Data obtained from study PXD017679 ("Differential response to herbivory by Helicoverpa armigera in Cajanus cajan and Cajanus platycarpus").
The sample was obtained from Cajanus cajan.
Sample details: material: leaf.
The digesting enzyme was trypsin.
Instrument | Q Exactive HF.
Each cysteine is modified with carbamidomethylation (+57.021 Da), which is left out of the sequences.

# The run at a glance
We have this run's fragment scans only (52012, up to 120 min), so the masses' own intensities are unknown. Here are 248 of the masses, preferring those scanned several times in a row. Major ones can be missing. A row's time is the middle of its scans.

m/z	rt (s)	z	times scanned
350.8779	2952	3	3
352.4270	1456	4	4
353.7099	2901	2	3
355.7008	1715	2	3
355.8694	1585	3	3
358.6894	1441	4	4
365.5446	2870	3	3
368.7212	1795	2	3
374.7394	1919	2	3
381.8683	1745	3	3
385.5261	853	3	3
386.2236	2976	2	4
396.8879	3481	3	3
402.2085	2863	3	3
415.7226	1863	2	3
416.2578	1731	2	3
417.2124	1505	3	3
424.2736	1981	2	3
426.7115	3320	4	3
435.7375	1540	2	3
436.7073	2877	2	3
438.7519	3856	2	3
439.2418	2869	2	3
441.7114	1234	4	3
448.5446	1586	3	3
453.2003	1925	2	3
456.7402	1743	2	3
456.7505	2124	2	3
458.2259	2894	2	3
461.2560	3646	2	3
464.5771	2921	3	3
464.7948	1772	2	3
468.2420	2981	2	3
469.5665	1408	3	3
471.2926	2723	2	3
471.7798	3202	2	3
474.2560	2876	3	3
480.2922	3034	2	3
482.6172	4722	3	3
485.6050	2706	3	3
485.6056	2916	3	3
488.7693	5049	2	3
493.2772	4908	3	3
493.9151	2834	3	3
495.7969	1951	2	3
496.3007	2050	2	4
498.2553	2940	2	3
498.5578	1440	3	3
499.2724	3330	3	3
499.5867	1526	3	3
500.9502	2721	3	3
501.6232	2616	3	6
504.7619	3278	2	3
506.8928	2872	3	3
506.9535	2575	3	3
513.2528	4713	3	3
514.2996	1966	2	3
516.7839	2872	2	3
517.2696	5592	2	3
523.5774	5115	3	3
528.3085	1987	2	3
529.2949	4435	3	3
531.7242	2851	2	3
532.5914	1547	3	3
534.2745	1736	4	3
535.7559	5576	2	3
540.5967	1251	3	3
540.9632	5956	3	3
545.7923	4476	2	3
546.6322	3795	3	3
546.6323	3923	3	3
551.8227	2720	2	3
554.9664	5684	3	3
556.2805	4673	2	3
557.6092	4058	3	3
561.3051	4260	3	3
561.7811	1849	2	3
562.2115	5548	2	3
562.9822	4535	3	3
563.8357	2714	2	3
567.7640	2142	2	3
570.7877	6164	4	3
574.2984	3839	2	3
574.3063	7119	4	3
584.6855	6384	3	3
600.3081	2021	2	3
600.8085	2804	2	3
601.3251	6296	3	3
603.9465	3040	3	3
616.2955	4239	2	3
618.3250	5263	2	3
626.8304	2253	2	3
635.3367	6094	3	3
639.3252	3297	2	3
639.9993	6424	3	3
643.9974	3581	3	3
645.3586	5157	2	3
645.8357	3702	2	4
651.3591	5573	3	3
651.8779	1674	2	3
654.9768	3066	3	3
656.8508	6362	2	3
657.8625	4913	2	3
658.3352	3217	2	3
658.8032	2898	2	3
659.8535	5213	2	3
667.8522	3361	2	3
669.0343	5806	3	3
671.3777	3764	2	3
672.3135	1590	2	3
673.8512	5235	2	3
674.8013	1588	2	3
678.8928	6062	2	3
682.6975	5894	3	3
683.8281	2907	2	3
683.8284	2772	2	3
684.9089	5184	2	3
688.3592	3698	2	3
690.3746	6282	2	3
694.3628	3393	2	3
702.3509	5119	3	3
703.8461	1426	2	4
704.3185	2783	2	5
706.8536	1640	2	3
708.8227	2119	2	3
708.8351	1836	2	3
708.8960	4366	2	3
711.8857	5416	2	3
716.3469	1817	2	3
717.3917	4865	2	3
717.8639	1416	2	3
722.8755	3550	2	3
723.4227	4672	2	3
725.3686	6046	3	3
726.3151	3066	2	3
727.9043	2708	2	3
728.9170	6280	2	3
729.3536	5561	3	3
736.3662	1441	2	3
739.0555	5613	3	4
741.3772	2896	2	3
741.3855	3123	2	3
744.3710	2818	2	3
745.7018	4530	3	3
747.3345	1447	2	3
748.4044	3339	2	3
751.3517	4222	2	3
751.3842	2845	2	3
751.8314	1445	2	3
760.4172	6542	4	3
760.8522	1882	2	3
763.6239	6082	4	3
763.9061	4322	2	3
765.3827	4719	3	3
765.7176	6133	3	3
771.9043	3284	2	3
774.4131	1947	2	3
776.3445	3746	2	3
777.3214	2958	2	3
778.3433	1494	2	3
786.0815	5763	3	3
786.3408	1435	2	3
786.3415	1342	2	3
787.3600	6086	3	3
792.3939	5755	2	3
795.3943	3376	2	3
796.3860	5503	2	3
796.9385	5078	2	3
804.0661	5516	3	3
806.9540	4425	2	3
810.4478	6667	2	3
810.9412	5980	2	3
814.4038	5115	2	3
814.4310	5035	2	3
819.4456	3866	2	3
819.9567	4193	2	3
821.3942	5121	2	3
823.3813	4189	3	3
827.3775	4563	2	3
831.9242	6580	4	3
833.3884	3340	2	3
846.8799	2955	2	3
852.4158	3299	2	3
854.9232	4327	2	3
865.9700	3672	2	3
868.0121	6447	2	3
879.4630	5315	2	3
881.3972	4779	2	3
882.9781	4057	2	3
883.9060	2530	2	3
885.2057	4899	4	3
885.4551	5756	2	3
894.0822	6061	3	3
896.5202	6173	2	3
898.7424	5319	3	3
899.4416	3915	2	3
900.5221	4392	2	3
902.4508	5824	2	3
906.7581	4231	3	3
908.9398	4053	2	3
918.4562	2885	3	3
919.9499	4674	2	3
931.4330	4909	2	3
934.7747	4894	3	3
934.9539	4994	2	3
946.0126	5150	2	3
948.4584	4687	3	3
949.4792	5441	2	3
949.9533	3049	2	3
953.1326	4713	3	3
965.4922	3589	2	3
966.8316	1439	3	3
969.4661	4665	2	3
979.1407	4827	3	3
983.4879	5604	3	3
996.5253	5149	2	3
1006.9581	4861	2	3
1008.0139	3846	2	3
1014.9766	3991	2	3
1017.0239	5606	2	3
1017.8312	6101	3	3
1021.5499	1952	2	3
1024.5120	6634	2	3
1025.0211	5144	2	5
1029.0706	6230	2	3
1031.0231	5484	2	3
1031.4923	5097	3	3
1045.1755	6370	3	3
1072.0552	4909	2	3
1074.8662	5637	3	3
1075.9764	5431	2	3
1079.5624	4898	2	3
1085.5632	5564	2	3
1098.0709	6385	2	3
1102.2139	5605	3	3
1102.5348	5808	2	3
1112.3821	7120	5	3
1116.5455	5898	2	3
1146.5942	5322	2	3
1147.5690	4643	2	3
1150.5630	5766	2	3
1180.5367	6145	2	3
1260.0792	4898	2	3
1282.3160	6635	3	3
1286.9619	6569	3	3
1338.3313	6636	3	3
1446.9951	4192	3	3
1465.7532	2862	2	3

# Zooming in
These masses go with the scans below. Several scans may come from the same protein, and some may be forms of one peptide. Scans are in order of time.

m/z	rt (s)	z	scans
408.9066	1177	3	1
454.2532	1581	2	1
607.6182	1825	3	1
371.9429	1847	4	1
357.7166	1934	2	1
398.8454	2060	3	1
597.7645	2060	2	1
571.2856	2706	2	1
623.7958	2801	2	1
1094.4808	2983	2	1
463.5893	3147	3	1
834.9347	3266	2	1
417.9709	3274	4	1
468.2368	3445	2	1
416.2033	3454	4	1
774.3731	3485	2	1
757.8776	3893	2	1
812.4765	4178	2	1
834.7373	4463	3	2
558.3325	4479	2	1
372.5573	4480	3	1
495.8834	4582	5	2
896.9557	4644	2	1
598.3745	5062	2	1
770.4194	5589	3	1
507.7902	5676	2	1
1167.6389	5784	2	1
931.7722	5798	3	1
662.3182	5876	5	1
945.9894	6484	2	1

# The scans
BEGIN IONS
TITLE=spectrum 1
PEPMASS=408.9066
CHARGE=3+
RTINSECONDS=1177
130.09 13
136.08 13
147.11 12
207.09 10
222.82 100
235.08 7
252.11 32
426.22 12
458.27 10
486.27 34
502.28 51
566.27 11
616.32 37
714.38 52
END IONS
Assignments:
130.09: y_1-NH3
147.11: y_1
426.22: b_7++
458.27: a_4
486.27: b_4
714.38: b_6
Best match: LRSEIDHVKK
P(correct): 90%
From: Keratin, type II cytoskeletal 6A (KRT6A, P02538, Homo sapiens) (or a close relative), a common contaminant

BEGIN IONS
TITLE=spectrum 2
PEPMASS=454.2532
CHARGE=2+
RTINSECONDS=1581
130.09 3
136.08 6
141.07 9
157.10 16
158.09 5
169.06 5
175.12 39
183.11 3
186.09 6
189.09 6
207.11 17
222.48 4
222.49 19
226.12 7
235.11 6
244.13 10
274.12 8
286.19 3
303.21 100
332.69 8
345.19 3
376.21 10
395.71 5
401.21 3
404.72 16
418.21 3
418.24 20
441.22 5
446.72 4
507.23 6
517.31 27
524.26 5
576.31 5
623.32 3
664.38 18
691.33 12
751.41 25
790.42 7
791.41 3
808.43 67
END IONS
Assignments:
157.10: b_2
158.09: y_1-NH3
175.12: y_1
207.11: int. SF-CO
226.12: b_3-H2O
235.11: int. SF
244.13: b_3
286.19: y_2-NH3
303.21: y_2
332.69: y_5++
376.21: y_6++
395.71: y_7-H2O++
401.21: y_3-NH3
404.72: y_7++
418.24: y_3
517.31: y_4
664.38: y_5
751.41: y_6
790.42: y_7-H2O
791.41: y_7-NH3
808.43: y_7
Best match: VGSFVDKR
P(correct): 99%
From: Zeta-carotene desaturase (KK1_007127, A0A151U5C7)

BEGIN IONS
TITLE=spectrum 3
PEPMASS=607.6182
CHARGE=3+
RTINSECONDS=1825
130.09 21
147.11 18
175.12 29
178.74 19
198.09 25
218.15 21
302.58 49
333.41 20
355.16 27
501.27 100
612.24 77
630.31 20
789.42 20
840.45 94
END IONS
Assignments:
130.09: y_1-NH3
147.11: y_1
218.15: y_2
355.16: int. PGEA
501.27: y_5
612.24: b_6
630.31: y_6
840.45: y_8
Best match: SSHGENPGSQPLEPGEAK
P(correct): 90%
From: Salt tolerance-like protein At1g78600 family (KK1_013200, A0A151TIN9)

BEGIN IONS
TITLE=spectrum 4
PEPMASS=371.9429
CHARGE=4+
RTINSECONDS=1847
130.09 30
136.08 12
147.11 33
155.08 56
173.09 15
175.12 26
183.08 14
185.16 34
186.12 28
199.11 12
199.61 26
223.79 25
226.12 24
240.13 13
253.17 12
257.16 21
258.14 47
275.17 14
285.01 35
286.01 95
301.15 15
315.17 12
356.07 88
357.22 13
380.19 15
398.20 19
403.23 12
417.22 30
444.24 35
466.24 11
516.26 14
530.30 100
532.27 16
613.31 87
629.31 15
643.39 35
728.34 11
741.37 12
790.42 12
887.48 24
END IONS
Assignments:
130.09: y_1-NH3
147.11: y_1
173.09: a_2
183.08: b_2-H2O
257.16: y_2-H2O
258.14: y_2-NH3
275.17: y_2
444.24: y_7++
790.42: y_6
887.48: y_7
Best match: EAPGKDPFRPDQK
P(correct): 90%
From: Zeta-carotene desaturase (KK1_007127, A0A151U5C7)

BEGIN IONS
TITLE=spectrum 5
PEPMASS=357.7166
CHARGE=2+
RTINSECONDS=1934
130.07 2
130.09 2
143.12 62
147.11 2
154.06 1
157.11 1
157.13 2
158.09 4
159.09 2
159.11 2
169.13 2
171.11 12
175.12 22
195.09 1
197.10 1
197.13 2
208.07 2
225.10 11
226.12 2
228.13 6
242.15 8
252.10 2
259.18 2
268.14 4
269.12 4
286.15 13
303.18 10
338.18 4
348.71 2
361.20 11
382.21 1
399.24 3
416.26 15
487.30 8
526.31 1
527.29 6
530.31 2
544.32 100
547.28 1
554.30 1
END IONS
Assignments:
143.12: a_2
157.11: y_1-H2O
158.09: y_1-NH3
171.11: b_2
175.12: y_1
228.13: b_3
242.15: int. IQ
286.15: y_2-NH3
303.18: y_2
348.71: p-H2O++
399.24: y_3-NH3
416.26: y_3
487.30: y_4
527.29: y_5-NH3
544.32: y_5
Best match: GLGAIQR
P(correct): 99%
From: Universal stress protein A-like protein (KK1_041709, A0A151R3P1)

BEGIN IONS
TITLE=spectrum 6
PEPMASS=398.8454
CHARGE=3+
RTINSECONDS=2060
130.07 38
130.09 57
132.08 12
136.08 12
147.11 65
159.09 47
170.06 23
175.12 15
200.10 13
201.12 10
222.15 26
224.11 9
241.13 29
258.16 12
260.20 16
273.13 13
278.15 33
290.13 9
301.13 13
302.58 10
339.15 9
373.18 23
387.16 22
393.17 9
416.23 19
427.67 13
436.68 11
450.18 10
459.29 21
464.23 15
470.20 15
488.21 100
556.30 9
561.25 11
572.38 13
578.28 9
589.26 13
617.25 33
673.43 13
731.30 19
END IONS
Assignments:
130.09: y_1-NH3
147.11: y_1
159.09: imm(W)
224.11: y_3-NH3++
241.13: b_2-NH3
258.16: b_2
273.13: int. NW-CO
278.15: y_2
301.13: int. NW
373.18: b_3
387.16: int. RDD
393.17: p-NH3+++
464.23: y_3
470.20: b_4-H2O
488.21: b_4
561.25: y_4-NH3
578.28: y_4
589.26: a_5
617.25: b_5
731.30: b_6
Best match: TRDDENWMK
P(correct): 99%
From: Succinate dehydrogenase [ubiquinone] flavoprotein subunit, mitochondrial (KK1_013064, A0A151TIF1)

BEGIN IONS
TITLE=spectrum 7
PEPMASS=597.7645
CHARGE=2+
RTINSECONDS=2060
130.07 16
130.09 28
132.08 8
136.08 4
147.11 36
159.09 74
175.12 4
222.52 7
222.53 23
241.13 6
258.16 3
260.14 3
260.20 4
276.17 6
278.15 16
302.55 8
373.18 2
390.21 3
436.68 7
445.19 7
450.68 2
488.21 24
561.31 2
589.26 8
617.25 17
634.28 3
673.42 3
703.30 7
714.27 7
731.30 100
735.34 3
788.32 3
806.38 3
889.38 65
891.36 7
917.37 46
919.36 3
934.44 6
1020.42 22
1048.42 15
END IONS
The same neutral mass as scan 6, at another charge and at about the same time. Recurring here: scan 6's b_2, b_3, b_4, b_5, b_6, y_1 and y_2.
Assignments:
130.09: y_1-NH3
147.11: y_1
159.09: imm(W)
241.13: b_2-NH3
258.16: b_2
260.14: y_2-H2O
278.15: y_2
373.18: b_3
450.68: b_7-NH3++
488.21: b_4
589.26: p-NH3++
617.25: b_5
703.30: a_6
714.27: b_6-NH3
731.30: b_6
889.38: a_7
917.37: b_7
919.36: y_7-H2O
1020.42: a_8
1048.42: b_8
Best match: TRDDENWMK
P(correct): 99%
From: Succinate dehydrogenase [ubiquinone] flavoprotein subunit, mitochondrial (KK1_013064, A0A151TIF1)

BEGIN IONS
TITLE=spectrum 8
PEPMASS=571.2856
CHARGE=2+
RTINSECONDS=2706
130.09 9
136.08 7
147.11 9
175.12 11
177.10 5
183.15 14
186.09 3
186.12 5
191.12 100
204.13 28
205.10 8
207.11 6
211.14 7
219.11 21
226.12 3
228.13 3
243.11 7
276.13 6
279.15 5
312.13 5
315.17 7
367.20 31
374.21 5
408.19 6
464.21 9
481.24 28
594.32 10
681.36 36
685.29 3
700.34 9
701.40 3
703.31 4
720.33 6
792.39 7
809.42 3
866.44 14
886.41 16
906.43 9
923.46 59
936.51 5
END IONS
Assignments:
130.09: y_1-NH3
136.08: imm(Y)
147.11: y_1
177.10: int. FG-CO
186.09: int. GQ
186.12: y_2-H2O
191.12: a_2
204.13: y_2
205.10: int. FG
219.11: b_2
228.13: int. LN
243.11: int. GGQ
276.13: b_3
315.17: int. SLN
367.20: y_3
464.21: y_4-NH3
481.24: y_4
594.32: y_5
681.36: y_6
792.39: y_7-NH3
809.42: y_7
866.44: y_8
906.43: y_9-NH3
923.46: y_9
Best match: AFGGQSLNYGK
P(correct): 99%
From: Succinate dehydrogenase [ubiquinone] flavoprotein subunit, mitochondrial (KK1_013064, A0A151TIF1)

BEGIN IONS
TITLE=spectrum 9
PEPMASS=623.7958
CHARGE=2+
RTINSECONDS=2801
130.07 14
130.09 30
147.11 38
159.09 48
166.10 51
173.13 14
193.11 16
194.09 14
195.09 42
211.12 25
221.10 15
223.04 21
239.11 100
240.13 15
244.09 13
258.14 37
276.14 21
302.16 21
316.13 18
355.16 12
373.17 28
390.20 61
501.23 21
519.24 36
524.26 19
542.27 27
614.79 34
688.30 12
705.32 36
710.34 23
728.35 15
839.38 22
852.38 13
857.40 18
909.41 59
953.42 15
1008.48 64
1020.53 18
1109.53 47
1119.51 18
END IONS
Assignments:
130.09: y_1-NH3
147.11: y_1
159.09: imm(W)
211.12: a_2
221.10: b_2-H2O
239.11: b_2
244.09: int. EN
258.14: y_2-H2O
316.13: int. WE
373.17: y_3-NH3
390.20: y_3
501.23: y_4-H2O
519.24: y_4
524.26: b_5-H2O
542.27: b_5
614.79: p-H2O++
688.30: y_5-NH3
705.32: y_5
710.34: b_6-H2O
728.35: b_6
839.38: b_7-H2O
852.38: y_6
857.40: b_7
909.41: y_7
953.42: b_8-H2O
1008.48: y_8
1109.53: y_9
Best match: HTVGFWENEK
P(correct): 99%
From: Succinate dehydrogenase [ubiquinone] flavoprotein subunit, mitochondrial (KK1_013064, A0A151TIF1)

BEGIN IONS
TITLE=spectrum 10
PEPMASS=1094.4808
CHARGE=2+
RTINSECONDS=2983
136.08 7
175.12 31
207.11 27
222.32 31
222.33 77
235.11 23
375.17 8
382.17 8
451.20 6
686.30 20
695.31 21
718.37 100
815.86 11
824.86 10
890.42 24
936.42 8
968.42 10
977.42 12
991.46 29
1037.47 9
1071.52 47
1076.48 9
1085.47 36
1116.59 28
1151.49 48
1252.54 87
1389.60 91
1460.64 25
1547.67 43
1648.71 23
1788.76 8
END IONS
Assignments:
136.08: imm(Y)
175.12: y_1
207.11: a_2
235.11: b_2
382.17: b_3
451.20: b_4-H2O
686.30: y_13-H2O++
695.31: y_13++
718.37: y_7
815.86: y_16-H2O++
824.86: y_16++
890.42: y_9
936.42: b_9
968.42: y_19-H2O++
977.42: y_19++
991.46: y_10
1037.47: b_10
1085.47: p-H2O++
1151.49: y_11
1252.54: y_12
1389.60: y_13
1460.64: y_14
1547.67: y_15
1648.71: y_16
1788.76: y_18-H2O
Best match: AYFSATSAHTCTGDGNAMVAR
P(correct): 99%
From: Succinate dehydrogenase [ubiquinone] flavoprotein subunit, mitochondrial (KK1_013064, A0A151TIF1)

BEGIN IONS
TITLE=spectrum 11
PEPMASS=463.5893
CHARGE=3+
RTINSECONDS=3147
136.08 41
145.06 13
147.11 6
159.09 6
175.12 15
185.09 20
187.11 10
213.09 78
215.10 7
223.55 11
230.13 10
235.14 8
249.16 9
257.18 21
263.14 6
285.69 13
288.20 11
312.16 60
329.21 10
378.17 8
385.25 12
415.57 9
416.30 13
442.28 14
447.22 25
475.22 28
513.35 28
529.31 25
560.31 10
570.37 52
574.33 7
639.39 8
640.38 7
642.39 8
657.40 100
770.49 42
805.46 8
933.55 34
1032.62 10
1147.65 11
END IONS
Assignments:
136.08: imm(Y)
145.06: b_2
147.11: y_1
185.09: int. SP
187.11: int. DV-CO
213.09: int. PD
215.10: int. DV
235.14: int. VY-CO
257.18: y_4++
263.14: int. VY
285.69: y_5++
312.16: int. PDV
329.21: y_6++
378.17: int. DVY
415.57: y_11+++
416.30: y_3
475.22: int. PDVY
513.35: y_4
570.37: y_5
574.33: y_10++
639.39: y_6-H2O
640.38: y_6-NH3
657.40: y_6
770.49: y_7
933.55: y_8
1032.62: y_9
1147.65: y_10
Best match: GSPDVYLSGPIRK
P(correct): 99%
From: Zeta-carotene desaturase (KK1_007127, A0A151U5C7)

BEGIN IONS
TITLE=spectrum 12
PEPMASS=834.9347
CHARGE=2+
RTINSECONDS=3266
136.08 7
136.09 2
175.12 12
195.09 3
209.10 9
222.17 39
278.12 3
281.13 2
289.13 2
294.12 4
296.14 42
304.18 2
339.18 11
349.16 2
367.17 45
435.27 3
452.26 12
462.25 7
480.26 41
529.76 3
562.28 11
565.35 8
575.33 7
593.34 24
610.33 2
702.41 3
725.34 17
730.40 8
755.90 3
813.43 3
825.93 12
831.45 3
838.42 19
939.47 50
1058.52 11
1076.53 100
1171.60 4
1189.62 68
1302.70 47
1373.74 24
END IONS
Assignments:
136.08: imm(Y)
175.12: y_1
195.09: int. GH
209.10: int. HA
278.12: b_3-H2O
289.13: y_2-NH3
296.14: b_3
339.18: a_4
349.16: b_4-H2O
367.17: b_4
435.27: int. HALL
452.26: a_5
462.25: b_5-H2O
480.26: b_5
529.76: y_9-H2O++
562.28: y_5
565.35: a_6
575.33: b_6-H2O
593.34: b_6
702.41: a_7
725.34: y_6
730.40: b_7
755.90: y_13++
813.43: b_8-H2O
825.93: p-H2O++
831.45: b_8
838.42: y_7
939.47: y_8
1058.52: y_9-H2O
1076.53: y_9
1171.60: y_10-H2O
1189.62: y_10
1302.70: y_11
1373.74: y_12
Best match: TGHALLHTLYGQAMR
P(correct): 99%
From: Succinate dehydrogenase [ubiquinone] flavoprotein subunit, mitochondrial (KK1_013064, A0A151TIF1)

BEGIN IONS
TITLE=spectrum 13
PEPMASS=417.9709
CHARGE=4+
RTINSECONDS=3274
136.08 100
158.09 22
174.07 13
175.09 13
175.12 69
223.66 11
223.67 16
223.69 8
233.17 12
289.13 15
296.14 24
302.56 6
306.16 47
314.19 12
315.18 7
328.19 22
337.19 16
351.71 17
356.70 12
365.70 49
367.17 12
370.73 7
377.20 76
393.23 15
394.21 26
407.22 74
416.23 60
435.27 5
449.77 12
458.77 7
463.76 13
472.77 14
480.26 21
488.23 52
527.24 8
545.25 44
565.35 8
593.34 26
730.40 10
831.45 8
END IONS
Same neutral mass as scan 12, at another charge and at about the same time. Recurring here: that scan's b_3, b_4, b_5, b_6, b_7, b_8 and y_1.
Assignments:
136.08: imm(Y)
158.09: y_1-NH3
175.12: y_1
289.13: y_2-NH3
296.14: b_3
306.16: y_2
356.70: b_7-H2O++
365.70: b_7++
367.17: b_4
377.20: y_3
407.22: b_8-H2O++
416.23: b_8++
435.27: int. HALL
463.76: b_9-H2O++
472.77: b_9++
480.26: b_5
488.23: y_4-NH3
545.25: y_5-NH3
565.35: a_6
593.34: b_6
730.40: b_7
831.45: b_8
Best match: TGHALLHTLYGQAMR
P(correct): 99%
From: Succinate dehydrogenase [ubiquinone] flavoprotein subunit, mitochondrial (KK1_013064, A0A151TIF1)

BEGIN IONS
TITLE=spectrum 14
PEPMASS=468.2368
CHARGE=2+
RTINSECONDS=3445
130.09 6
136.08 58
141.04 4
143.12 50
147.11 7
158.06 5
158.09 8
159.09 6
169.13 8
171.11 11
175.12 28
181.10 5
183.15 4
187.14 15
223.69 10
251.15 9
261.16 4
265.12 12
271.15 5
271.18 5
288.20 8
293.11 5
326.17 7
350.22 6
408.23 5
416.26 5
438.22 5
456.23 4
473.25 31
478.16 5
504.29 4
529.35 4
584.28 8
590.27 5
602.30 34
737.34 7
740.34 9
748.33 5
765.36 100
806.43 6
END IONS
Assignments: nothing assigned
Best match: no confident match

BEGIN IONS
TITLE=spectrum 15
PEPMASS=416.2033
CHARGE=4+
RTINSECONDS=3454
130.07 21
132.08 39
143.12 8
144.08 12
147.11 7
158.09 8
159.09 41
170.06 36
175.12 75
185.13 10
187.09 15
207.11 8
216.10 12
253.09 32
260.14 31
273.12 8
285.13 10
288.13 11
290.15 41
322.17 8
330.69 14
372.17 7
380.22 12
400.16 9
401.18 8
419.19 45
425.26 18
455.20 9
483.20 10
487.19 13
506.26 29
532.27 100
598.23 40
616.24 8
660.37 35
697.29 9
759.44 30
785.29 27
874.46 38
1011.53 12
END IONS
Assignments:
158.09: y_1-NH3
159.09: imm(W)
175.12: y_1
253.09: int. HD
260.14: a_2
273.12: y_2-NH3
285.13: int. FH
288.13: b_2
290.15: y_2
322.17: y_5-NH3++
330.69: y_5++
372.17: int. SFH
380.22: y_6++
400.16: int. FHD
401.18: y_3-H2O
419.19: y_3
487.19: int. SFHD
506.26: y_8++
532.27: y_4
660.37: y_5
759.44: y_6
874.46: y_7
1011.53: y_8
Best match: TWESFHDVKLEDR
P(correct): 99%
From: Succinate dehydrogenase [ubiquinone] flavoprotein subunit, mitochondrial (KK1_013064, A0A151TIF1)

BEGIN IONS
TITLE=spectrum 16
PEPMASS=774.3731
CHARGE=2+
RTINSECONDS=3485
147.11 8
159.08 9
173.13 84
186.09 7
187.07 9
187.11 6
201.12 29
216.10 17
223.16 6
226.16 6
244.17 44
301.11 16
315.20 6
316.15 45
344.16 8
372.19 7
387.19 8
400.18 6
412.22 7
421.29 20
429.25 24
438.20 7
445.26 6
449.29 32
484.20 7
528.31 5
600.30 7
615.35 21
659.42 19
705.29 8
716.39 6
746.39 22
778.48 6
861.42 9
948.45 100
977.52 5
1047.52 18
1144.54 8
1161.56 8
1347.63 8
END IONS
Assignments:
147.11: y_1
159.08: int. DA-CO
173.13: a_2
186.09: int. AN
187.07: int. DA
187.11: int. VS
201.12: b_2
226.16: y_2-H2O
244.17: y_2
301.11: int. DAN
315.20: y_3
316.15: b_3
372.19: int. ANVS
387.19: b_4
400.18: int. DANV
412.22: y_4-NH3
429.25: y_4
484.20: b_5-NH3
528.31: y_5
600.30: b_6
615.35: y_6
746.39: y_7
861.42: y_8
948.45: y_9
1047.52: y_10
1144.54: y_11-NH3
1161.56: y_11
1347.63: y_13
Best match: SLDANVSDMSVNAPK
P(correct): 99%
From: Zeta-carotene desaturase (KK1_007127, A0A151U5C7)

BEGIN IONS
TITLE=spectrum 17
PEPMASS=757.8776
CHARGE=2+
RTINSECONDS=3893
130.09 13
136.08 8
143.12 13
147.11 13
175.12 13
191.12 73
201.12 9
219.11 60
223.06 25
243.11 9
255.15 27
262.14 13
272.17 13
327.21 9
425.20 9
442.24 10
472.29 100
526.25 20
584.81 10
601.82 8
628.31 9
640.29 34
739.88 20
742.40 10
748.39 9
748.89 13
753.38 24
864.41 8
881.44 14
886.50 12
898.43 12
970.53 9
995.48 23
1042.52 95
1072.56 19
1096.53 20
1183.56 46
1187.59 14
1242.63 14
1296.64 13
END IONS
Assignments:
130.09: y_1-NH3
136.08: imm(Y)
147.11: y_1
191.12: a_2
201.12: int. LS
219.11: b_2
243.11: int. NQ
262.14: y_2
425.20: y_3
526.25: y_4
640.29: y_5
753.38: y_6
864.41: y_7-NH3
881.44: y_7
995.48: y_8
1096.53: y_9
1183.56: y_10
1296.64: y_11
Best match: AFLSTNQLNTYDK
P(correct): 99%
From: Zeta-carotene desaturase (KK1_007127, A0A151U5C7)
Probably mixed in: GLRDGESVLDLSPR (2+), giving y_1 175.12, y_2 272.17, b_3 327.21, b_4 442.24, y_4 472.29, b_6 628.31, y_8 886.50, b_10 1042.52, y_10 1072.56, y_11 1187.59, b_12 1242.63

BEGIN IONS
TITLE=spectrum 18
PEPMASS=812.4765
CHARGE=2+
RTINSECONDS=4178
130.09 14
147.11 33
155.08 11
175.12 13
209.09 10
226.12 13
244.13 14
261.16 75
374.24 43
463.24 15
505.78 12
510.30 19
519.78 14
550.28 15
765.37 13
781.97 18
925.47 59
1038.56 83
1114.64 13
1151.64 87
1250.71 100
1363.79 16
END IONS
Assignments:
130.09: y_1-NH3
147.11: y_1
155.08: int. GP
226.12: b_3-NH3
244.13: y_2-NH3
261.16: y_2
374.24: y_3
463.24: b_10++
510.30: b_6
519.78: b_11++
925.47: b_10
1038.56: b_11
1114.64: y_10
1151.64: b_12
1250.71: b_13
1363.79: b_14
Best match: KGGPGITQADLLVINK
P(correct): 90%
From: Urease accessory protein G (KK1_028640, A0A151S4D2)

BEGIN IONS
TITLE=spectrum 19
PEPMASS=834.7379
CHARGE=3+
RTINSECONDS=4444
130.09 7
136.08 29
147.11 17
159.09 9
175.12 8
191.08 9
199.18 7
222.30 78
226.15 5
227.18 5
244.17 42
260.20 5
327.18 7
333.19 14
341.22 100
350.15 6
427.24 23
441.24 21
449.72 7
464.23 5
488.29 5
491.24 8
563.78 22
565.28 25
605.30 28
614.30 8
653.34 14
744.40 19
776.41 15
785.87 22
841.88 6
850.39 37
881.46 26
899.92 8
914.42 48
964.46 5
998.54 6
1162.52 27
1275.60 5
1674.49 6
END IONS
Assignments:
130.09: y_1-NH3
136.08: imm(Y)
147.11: y_1
226.15: y_2-H2O
244.17: y_2
341.22: y_3
441.24: b_7++
563.78: b_9++
605.30: b_10-H2O++
614.30: b_10++
744.40: b_6
785.87: b_13++
841.88: b_14-NH3++
850.39: b_14++
881.46: b_7
899.92: b_15++
1162.52: y_10
1275.60: y_11
Best match: LDYRPVHMNTLDDEVESFPPK
P(correct): 99%
From: Succinate dehydrogenase [ubiquinone] flavoprotein subunit, mitochondrial (KK1_013064, A0A151TIF1)

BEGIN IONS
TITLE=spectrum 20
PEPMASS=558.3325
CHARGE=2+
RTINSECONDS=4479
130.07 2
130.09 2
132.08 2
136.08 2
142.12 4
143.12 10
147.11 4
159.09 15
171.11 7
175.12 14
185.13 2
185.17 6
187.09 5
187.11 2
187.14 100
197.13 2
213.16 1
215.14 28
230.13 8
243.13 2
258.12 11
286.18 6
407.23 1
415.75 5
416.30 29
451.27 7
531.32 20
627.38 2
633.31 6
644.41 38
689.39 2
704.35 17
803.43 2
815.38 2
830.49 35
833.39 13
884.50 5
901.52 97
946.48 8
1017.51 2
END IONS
Assignments:
159.09: imm(W)
175.12: y_1
185.13: int. IA
187.14: a_2
197.13: b_2-H2O
215.14: b_2
230.13: int. AW-CO
258.12: int. AW
286.18: b_3
407.23: y_6-NH3++
415.75: y_6++
416.30: y_3
451.27: y_7++
531.32: y_4
627.38: y_5-NH3
644.41: y_5
830.49: y_6
884.50: y_7-NH3
901.52: y_7
Best match: TIAWLDKLR
P(correct): 99%
From: Succinate dehydrogenase [ubiquinone] flavoprotein subunit, mitochondrial (KK1_013064, A0A151TIF1)
Probably mixed in: VALEACVQAR (2+), giving b_2 171.11, y_5 633.31, y_6 704.35, y_7 833.39, y_8 946.48, y_9 1017.51

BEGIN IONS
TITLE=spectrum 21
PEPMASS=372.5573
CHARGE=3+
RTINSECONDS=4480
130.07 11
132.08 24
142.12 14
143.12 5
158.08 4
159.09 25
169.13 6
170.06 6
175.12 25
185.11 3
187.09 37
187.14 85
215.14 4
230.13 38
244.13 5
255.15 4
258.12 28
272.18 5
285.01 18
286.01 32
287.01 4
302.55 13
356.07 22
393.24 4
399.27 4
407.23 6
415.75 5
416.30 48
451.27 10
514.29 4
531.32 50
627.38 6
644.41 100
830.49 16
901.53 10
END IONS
The same neutral mass as scan 20, in a different charge state and at about the same time. Recurring here: scan 20's y_1, y_3, y_4, y_5, y_6, y_6++, y_7 and y_7++.
Assignments:
159.09: imm(W)
175.12: y_1
187.14: a_2
215.14: b_2
230.13: int. AW-CO
244.13: int. DK
258.12: int. AW
399.27: y_3-NH3
407.23: y_6-NH3++
415.75: y_6++
416.30: y_3
451.27: y_7++
514.29: y_4-NH3
531.32: y_4
627.38: y_5-NH3
644.41: y_5
830.49: y_6
901.53: y_7
Best match: TIAWLDKLR
P(correct): 99%
From: Succinate dehydrogenase [ubiquinone] flavoprotein subunit, mitochondrial (KK1_013064, A0A151TIF1)

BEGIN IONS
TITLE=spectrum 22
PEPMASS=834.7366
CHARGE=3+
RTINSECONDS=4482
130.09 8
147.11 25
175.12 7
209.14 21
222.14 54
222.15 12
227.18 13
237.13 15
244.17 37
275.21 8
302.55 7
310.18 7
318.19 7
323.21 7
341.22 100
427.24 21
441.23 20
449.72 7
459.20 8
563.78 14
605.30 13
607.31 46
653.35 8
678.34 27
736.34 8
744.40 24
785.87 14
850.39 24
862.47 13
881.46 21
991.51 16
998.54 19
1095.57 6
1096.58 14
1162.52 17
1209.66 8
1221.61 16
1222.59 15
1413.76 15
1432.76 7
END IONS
The same precursor as scan 19. Recurring here: scan 19's b_7++, b_9++, b_13++, b_14++, y_1, y_2, y_3 and y_10.
Assignments:
130.09: y_1-NH3
147.11: y_1
209.14: int. VH-CO
237.13: int. VH
244.17: y_2
323.21: y_3-H2O
341.22: y_3
441.23: b_7++
563.78: b_9++
605.30: b_10-H2O++
744.40: b_6
785.87: b_13++
850.39: b_14++
881.46: b_7
1162.52: y_10
Best match: LDYRPVHMNTLDDEVESFPPK
P(correct): 90%
From: Succinate dehydrogenase [ubiquinone] flavoprotein subunit, mitochondrial (KK1_013064, A0A151TIF1)

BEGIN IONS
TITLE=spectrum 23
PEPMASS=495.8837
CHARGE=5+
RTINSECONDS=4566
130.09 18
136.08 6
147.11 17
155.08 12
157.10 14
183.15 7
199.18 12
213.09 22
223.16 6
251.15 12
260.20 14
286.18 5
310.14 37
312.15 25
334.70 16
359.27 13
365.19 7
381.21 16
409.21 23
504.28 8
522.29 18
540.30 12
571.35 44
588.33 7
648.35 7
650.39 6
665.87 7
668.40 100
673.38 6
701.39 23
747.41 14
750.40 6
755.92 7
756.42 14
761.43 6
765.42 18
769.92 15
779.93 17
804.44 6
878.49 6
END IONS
Assignments:
130.09: y_1-NH3
136.08: imm(Y)
147.11: y_1
155.08: int. GP
157.10: b_2
213.09: int. PD
223.16: int. HI-CO
251.15: int. HI
260.20: y_2
286.18: y_5++
310.14: int. PPD
312.15: int. PDV
334.70: y_6++
359.27: y_3
365.19: int. HLN
409.21: int. PPDV
522.29: int. PPDVL
571.35: y_5
650.39: y_6-H2O
665.87: b_12++
668.40: y_6
804.44: b_8
Best match: GVGPLKDHIYLHLNHLPPDVLK
P(correct): 90%
From: Succinate dehydrogenase [ubiquinone] flavoprotein subunit, mitochondrial (KK1_013064, A0A151TIF1)

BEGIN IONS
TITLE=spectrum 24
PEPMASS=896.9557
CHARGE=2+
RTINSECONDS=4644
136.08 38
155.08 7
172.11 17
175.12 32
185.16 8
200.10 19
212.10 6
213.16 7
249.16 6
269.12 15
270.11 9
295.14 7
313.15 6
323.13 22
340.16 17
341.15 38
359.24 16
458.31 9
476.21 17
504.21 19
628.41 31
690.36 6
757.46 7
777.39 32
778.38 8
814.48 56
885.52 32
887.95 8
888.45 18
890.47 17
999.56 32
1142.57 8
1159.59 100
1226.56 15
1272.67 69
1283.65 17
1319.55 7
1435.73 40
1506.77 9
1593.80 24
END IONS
Assignments:
136.08: imm(Y)
172.11: a_2
175.12: y_1
185.16: int. LV-CO
200.10: b_2
213.16: int. LV
269.12: b_3-H2O
270.11: b_3-NH3
340.16: b_4-H2O
341.15: b_4-NH3
359.24: y_3
458.31: y_4
504.21: b_5-NH3
628.41: y_6
757.46: y_7
814.48: y_8
885.52: y_9
887.95: p-H2O++
999.56: y_10
1142.57: y_11-NH3
1159.59: y_11
1272.67: y_12
1435.73: y_13
1506.77: y_14
1593.80: y_15
Best match: QASAYICNAGEGLVALR
P(correct): 99%
From: Zeta-carotene desaturase (KK1_007127, A0A151U5C7)

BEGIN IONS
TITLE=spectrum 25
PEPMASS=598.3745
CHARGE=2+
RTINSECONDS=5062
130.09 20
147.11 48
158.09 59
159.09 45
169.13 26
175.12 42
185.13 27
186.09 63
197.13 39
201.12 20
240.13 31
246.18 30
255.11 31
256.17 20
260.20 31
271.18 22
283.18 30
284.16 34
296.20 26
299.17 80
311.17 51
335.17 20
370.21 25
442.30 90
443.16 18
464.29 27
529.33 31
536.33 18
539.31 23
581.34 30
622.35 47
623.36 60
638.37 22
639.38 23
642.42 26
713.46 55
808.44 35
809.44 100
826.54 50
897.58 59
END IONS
Assignments:
130.09: y_1-NH3
147.11: y_1
158.09: a_2
169.13: int. PV-CO
185.13: int. AL
186.09: b_2
197.13: int. PV
201.12: int. LS
246.18: y_2
256.17: int. ALA
271.18: a_3
284.16: int. SPV
296.20: int. PVV
299.17: b_3
370.21: b_4
442.30: y_4
529.33: y_5
642.42: y_6
713.46: y_7
826.54: y_8
897.58: y_9
Best match: NALALALSPVVK
P(correct): 99%
From: Zeta-carotene desaturase (KK1_007127, A0A151U5C7)

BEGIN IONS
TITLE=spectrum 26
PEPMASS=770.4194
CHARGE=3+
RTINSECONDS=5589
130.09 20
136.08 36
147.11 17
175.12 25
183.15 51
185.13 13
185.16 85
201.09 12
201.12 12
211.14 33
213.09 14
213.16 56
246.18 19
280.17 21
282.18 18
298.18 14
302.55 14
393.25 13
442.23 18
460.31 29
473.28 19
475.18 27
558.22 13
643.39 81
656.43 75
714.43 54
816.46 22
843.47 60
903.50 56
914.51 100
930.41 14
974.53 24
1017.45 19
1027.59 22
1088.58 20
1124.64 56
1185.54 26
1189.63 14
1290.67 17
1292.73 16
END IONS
Assignments:
130.09: y_1-NH3
136.08: imm(Y)
147.11: y_1
185.16: a_2
213.16: b_2
246.18: y_2
280.17: int. PVT-H2O
298.18: int. PVT
460.31: y_4
656.43: y_6
816.46: y_7
903.50: y_8
974.53: y_9
1088.58: y_10
1189.63: y_11
1290.67: y_12
Best match: VLLGSVTSYVTTNASCPVTIVK
P(correct): 99%
From: a variant or close relative of Universal stress protein A-like protein (KK1_041709, A0A151R3P1)

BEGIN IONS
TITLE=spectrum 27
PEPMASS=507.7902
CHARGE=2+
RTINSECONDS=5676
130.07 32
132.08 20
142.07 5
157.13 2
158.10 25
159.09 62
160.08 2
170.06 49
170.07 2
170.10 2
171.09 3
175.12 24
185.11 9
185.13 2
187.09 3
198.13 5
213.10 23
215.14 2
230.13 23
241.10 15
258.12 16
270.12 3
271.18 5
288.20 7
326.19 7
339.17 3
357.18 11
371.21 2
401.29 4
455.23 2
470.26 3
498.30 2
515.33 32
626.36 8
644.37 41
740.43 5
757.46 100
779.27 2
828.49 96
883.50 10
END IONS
Assignments:
157.13: int. AL-CO
159.09: imm(W)
175.12: y_1
185.13: int. AL
230.13: a_2
258.12: b_2
271.18: y_2-NH3
288.20: y_2
339.17: int. LEN-H2O
357.18: int. LEN
371.21: b_3
401.29: y_3
470.26: int. LENL
498.30: y_4-NH3
515.33: y_4
626.36: y_5-H2O
644.37: y_5
740.43: y_6-NH3
757.46: y_6
828.49: y_7
Best match: WALENLLR
P(correct): 99%
From: Universal stress protein A-like protein (KK1_041709, A0A151R3P1)

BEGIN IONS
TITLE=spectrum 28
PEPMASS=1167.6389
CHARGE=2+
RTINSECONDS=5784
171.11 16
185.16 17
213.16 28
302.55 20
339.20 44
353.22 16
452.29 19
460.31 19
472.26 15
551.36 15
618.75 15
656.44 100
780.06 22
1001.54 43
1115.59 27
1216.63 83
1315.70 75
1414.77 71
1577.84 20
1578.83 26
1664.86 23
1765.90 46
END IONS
Assignments:
171.11: int. LG
185.16: a_2
213.16: b_2
452.29: b_5-H2O
460.31: y_4
551.36: b_6-H2O
656.44: y_6
1001.54: y_9
1115.59: y_10
1216.63: y_11
1315.70: y_12
1414.77: y_13
1577.84: y_14
1578.83: y_14 M+1
1664.86: y_15
1765.90: y_16
Best match: VLLGSVTSYVVTNANCPVTIVK
P(correct): 99%
From: Universal stress protein A-like protein (KK1_041709, A0A151R3P1)

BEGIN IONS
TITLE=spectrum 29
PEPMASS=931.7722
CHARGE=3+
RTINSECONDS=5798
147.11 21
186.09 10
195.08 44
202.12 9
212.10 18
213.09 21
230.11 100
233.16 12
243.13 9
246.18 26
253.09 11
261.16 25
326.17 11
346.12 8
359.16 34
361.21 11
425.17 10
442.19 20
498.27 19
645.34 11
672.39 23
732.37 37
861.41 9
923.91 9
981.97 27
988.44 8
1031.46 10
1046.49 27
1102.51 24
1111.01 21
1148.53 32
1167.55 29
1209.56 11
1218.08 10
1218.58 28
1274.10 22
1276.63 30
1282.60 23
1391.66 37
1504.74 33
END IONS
Assignments:
147.11: y_1
202.12: a_2
212.10: b_2-H2O
213.09: b_2-NH3
230.11: b_2
243.13: int. LE
246.18: y_2
253.09: int. HD
346.12: int. GCQ
359.16: b_3
361.21: y_3
442.19: b_4-H2O
498.27: y_4
645.34: y_5
732.37: y_6
861.41: y_7
981.97: y_16++
1046.49: y_17++
1111.01: y_18++
1148.53: y_9
1167.55: y_19++
1209.56: y_20-NH3++
1218.08: y_20++
1218.58: y_20++ M+1
1276.63: y_10
1282.60: y_21++
1391.66: y_11
1504.74: y_12
Best match: TQETLEEGCQLIDKTWESFHDVK
P(correct): 99%
From: Succinate dehydrogenase [ubiquinone] flavoprotein subunit, mitochondrial (KK1_013064, A0A151TIF1)

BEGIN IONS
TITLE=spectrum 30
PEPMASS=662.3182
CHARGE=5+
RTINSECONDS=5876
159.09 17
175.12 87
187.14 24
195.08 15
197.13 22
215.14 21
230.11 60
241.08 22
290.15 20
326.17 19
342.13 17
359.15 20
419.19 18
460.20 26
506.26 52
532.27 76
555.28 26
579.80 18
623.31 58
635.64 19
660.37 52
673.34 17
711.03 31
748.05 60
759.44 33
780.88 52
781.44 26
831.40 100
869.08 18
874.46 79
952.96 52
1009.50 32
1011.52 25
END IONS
Assignments:
159.09: imm(W)
175.12: y_1
187.14: int. TL-CO
197.13: int. TL-H2O
215.14: int. TL
230.11: b_2
290.15: y_2
342.13: b_3-NH3
359.15: b_3
419.19: y_3
460.20: b_4
506.26: y_8++
532.27: y_4
555.28: b_5-H2O
579.80: y_9++
623.31: y_10++
635.64: y_15+++
660.37: y_5
673.34: y_16+++
711.03: y_17+++
759.44: y_6
780.88: y_12++
831.40: y_13++
869.08: y_21+++
874.46: y_7
952.96: y_15++
1009.50: y_16++
1011.52: y_8
Best match: TQETLEEGCQLIDKTWESFHDVKLEDR with an M+1 precursor
P(correct): 99%
From: Succinate dehydrogenase [ubiquinone] flavoprotein subunit, mitochondrial (KK1_013064, A0A151TIF1)

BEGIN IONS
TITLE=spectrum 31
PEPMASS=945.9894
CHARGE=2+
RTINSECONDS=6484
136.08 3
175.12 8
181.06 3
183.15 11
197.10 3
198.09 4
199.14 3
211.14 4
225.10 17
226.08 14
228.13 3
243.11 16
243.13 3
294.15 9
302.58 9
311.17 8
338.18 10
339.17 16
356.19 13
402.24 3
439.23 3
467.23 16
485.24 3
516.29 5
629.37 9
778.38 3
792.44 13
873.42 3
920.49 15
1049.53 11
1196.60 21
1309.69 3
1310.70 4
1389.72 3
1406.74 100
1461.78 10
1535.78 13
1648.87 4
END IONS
Assignments:
136.08: imm(Y)
175.12: y_1
183.15: int. PL-CO
211.14: int. PL
225.10: b_2-H2O
226.08: b_2-NH3
228.13: int. NL
243.11: b_2
243.13: int. LE
338.18: b_3-H2O
339.17: b_3-NH3
356.19: b_3
402.24: y_3
467.23: b_4-H2O
485.24: b_4
516.29: y_4
629.37: y_5
778.38: int. PLFEQY
792.44: y_6
920.49: y_7
1049.53: y_8
1196.60: y_9
1309.69: y_10
1389.72: y_11-NH3
1406.74: y_11
1535.78: y_12
1648.87: y_13
Best match: QNLEPLFEQYINNLR
P(correct): 99%
From: Keratin, type II cytoskeletal 6A (KRT6A, P02538, Homo sapiens) (or a close relative), a common contaminant

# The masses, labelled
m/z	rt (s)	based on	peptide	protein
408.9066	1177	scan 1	LRSEIDHVKK	KRT6A of Homo sapiens (or a close relative), a contaminant
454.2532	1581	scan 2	VGSFVDKR	Zeta-carotene desaturase (A0A151U5C7)
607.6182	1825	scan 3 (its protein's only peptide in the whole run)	SSHGENPGSQPLEPGEAK	Salt tolerance-like protein At1g78600 family (A0A151TIN9) (rests on one peptide)
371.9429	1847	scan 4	EAPGKDPFRPDQK	Zeta-carotene desaturase (A0A151U5C7)
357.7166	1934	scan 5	GLGAIQR	Universal stress protein A-like protein (A0A151R3P1)
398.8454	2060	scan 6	TRDDENWMK	Succinate dehydrogenase [ubiquinone] flavoprotein subunit, mitochondrial (A0A151TIF1)
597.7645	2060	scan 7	TRDDENWMK	Succinate dehydrogenase [ubiquinone] flavoprotein subunit, mitochondrial (A0A151TIF1)
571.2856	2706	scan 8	AFGGQSLNYGK	Succinate dehydrogenase [ubiquinone] flavoprotein subunit, mitochondrial (A0A151TIF1)
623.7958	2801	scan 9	HTVGFWENEK	Succinate dehydrogenase [ubiquinone] flavoprotein subunit, mitochondrial (A0A151TIF1)
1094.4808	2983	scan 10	AYFSATSAHTCTGDGNAMVAR	Succinate dehydrogenase [ubiquinone] flavoprotein subunit, mitochondrial (A0A151TIF1)
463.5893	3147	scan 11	GSPDVYLSGPIRK	Zeta-carotene desaturase (A0A151U5C7)
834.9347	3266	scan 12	TGHALLHTLYGQAMR	Succinate dehydrogenase [ubiquinone] flavoprotein subunit, mitochondrial (A0A151TIF1)
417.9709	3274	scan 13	TGHALLHTLYGQAMR	Succinate dehydrogenase [ubiquinone] flavoprotein subunit, mitochondrial (A0A151TIF1)
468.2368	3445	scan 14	not assigned	-
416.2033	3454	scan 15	TWESFHDVKLEDR	Succinate dehydrogenase [ubiquinone] flavoprotein subunit, mitochondrial (A0A151TIF1)
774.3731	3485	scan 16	SLDANVSDMSVNAPK	Zeta-carotene desaturase (A0A151U5C7)
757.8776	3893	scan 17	AFLSTNQLNTYDK	Zeta-carotene desaturase (A0A151U5C7)
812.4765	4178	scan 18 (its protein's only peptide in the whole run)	KGGPGITQADLLVINK	Urease accessory protein G (A0A151S4D2) (rests on one peptide)
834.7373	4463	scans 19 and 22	LDYRPVHMNTLDDEVESFPPK	Succinate dehydrogenase [ubiquinone] flavoprotein subunit, mitochondrial (A0A151TIF1)
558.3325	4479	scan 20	TIAWLDKLR	Succinate dehydrogenase [ubiquinone] flavoprotein subunit, mitochondrial (A0A151TIF1)
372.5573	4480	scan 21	TIAWLDKLR	Succinate dehydrogenase [ubiquinone] flavoprotein subunit, mitochondrial (A0A151TIF1)
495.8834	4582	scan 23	GVGPLKDHIYLHLNHLPPDVLK	Succinate dehydrogenase [ubiquinone] flavoprotein subunit, mitochondrial (A0A151TIF1)
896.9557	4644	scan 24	QASAYICNAGEGLVALR	Zeta-carotene desaturase (A0A151U5C7)
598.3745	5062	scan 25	NALALALSPVVK	Zeta-carotene desaturase (A0A151U5C7)
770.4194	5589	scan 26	VLLGSVTSYVTTNASCPVTIVK	a variant or close relative of Universal stress protein A-like protein (A0A151R3P1)
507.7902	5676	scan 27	WALENLLR	Universal stress protein A-like protein (A0A151R3P1)
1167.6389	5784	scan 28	VLLGSVTSYVVTNANCPVTIVK	Universal stress protein A-like protein (A0A151R3P1)
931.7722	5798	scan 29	TQETLEEGCQLIDKTWESFHDVK	Succinate dehydrogenase [ubiquinone] flavoprotein subunit, mitochondrial (A0A151TIF1)
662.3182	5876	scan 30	TQETLEEGCQLIDKTWESFHDVKLEDR with an M+1 precursor	Succinate dehydrogenase [ubiquinone] flavoprotein subunit, mitochondrial (A0A151TIF1)
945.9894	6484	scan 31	QNLEPLFEQYINNLR	KRT6A of Homo sapiens (or a close relative), a contaminant

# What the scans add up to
- Scans 1 and 31: 2 peptides of Keratin, type II cytoskeletal 6A (KRT6A, P02538, Homo sapiens), a common contaminant. These scans cover residues 208-222 and 391-400 of its 564 residues.
- Scans 2, 4, 11, 16, 17, 24 and 25: 7 peptides of Zeta-carotene desaturase (KK1_007127, A0A151U5C7). These scans cover residues 38-52, 105-112, 177-189, 192-203, 282-294, 493-505 and 535-551 of its 570 residues.
- Scans 5, 26, 27 and 28: 4 peptides of Universal stress protein A-like protein (KK1_041709, A0A151R3P1) or of its close relatives.
- Scans 6, 7, 8, 9, 10, 12, 13, 15, 19, 20, 21, 22, 23, 29 and 30: 11 peptides of Succinate dehydrogenase [ubiquinone] flavoprotein subunit, mitochondrial (KK1_013064, A0A151TIF1). These scans cover residues 156-166, 180-194, 247-267, 341-362, 475-483, 511-537, 582-600 and 603-623 of its 627 residues.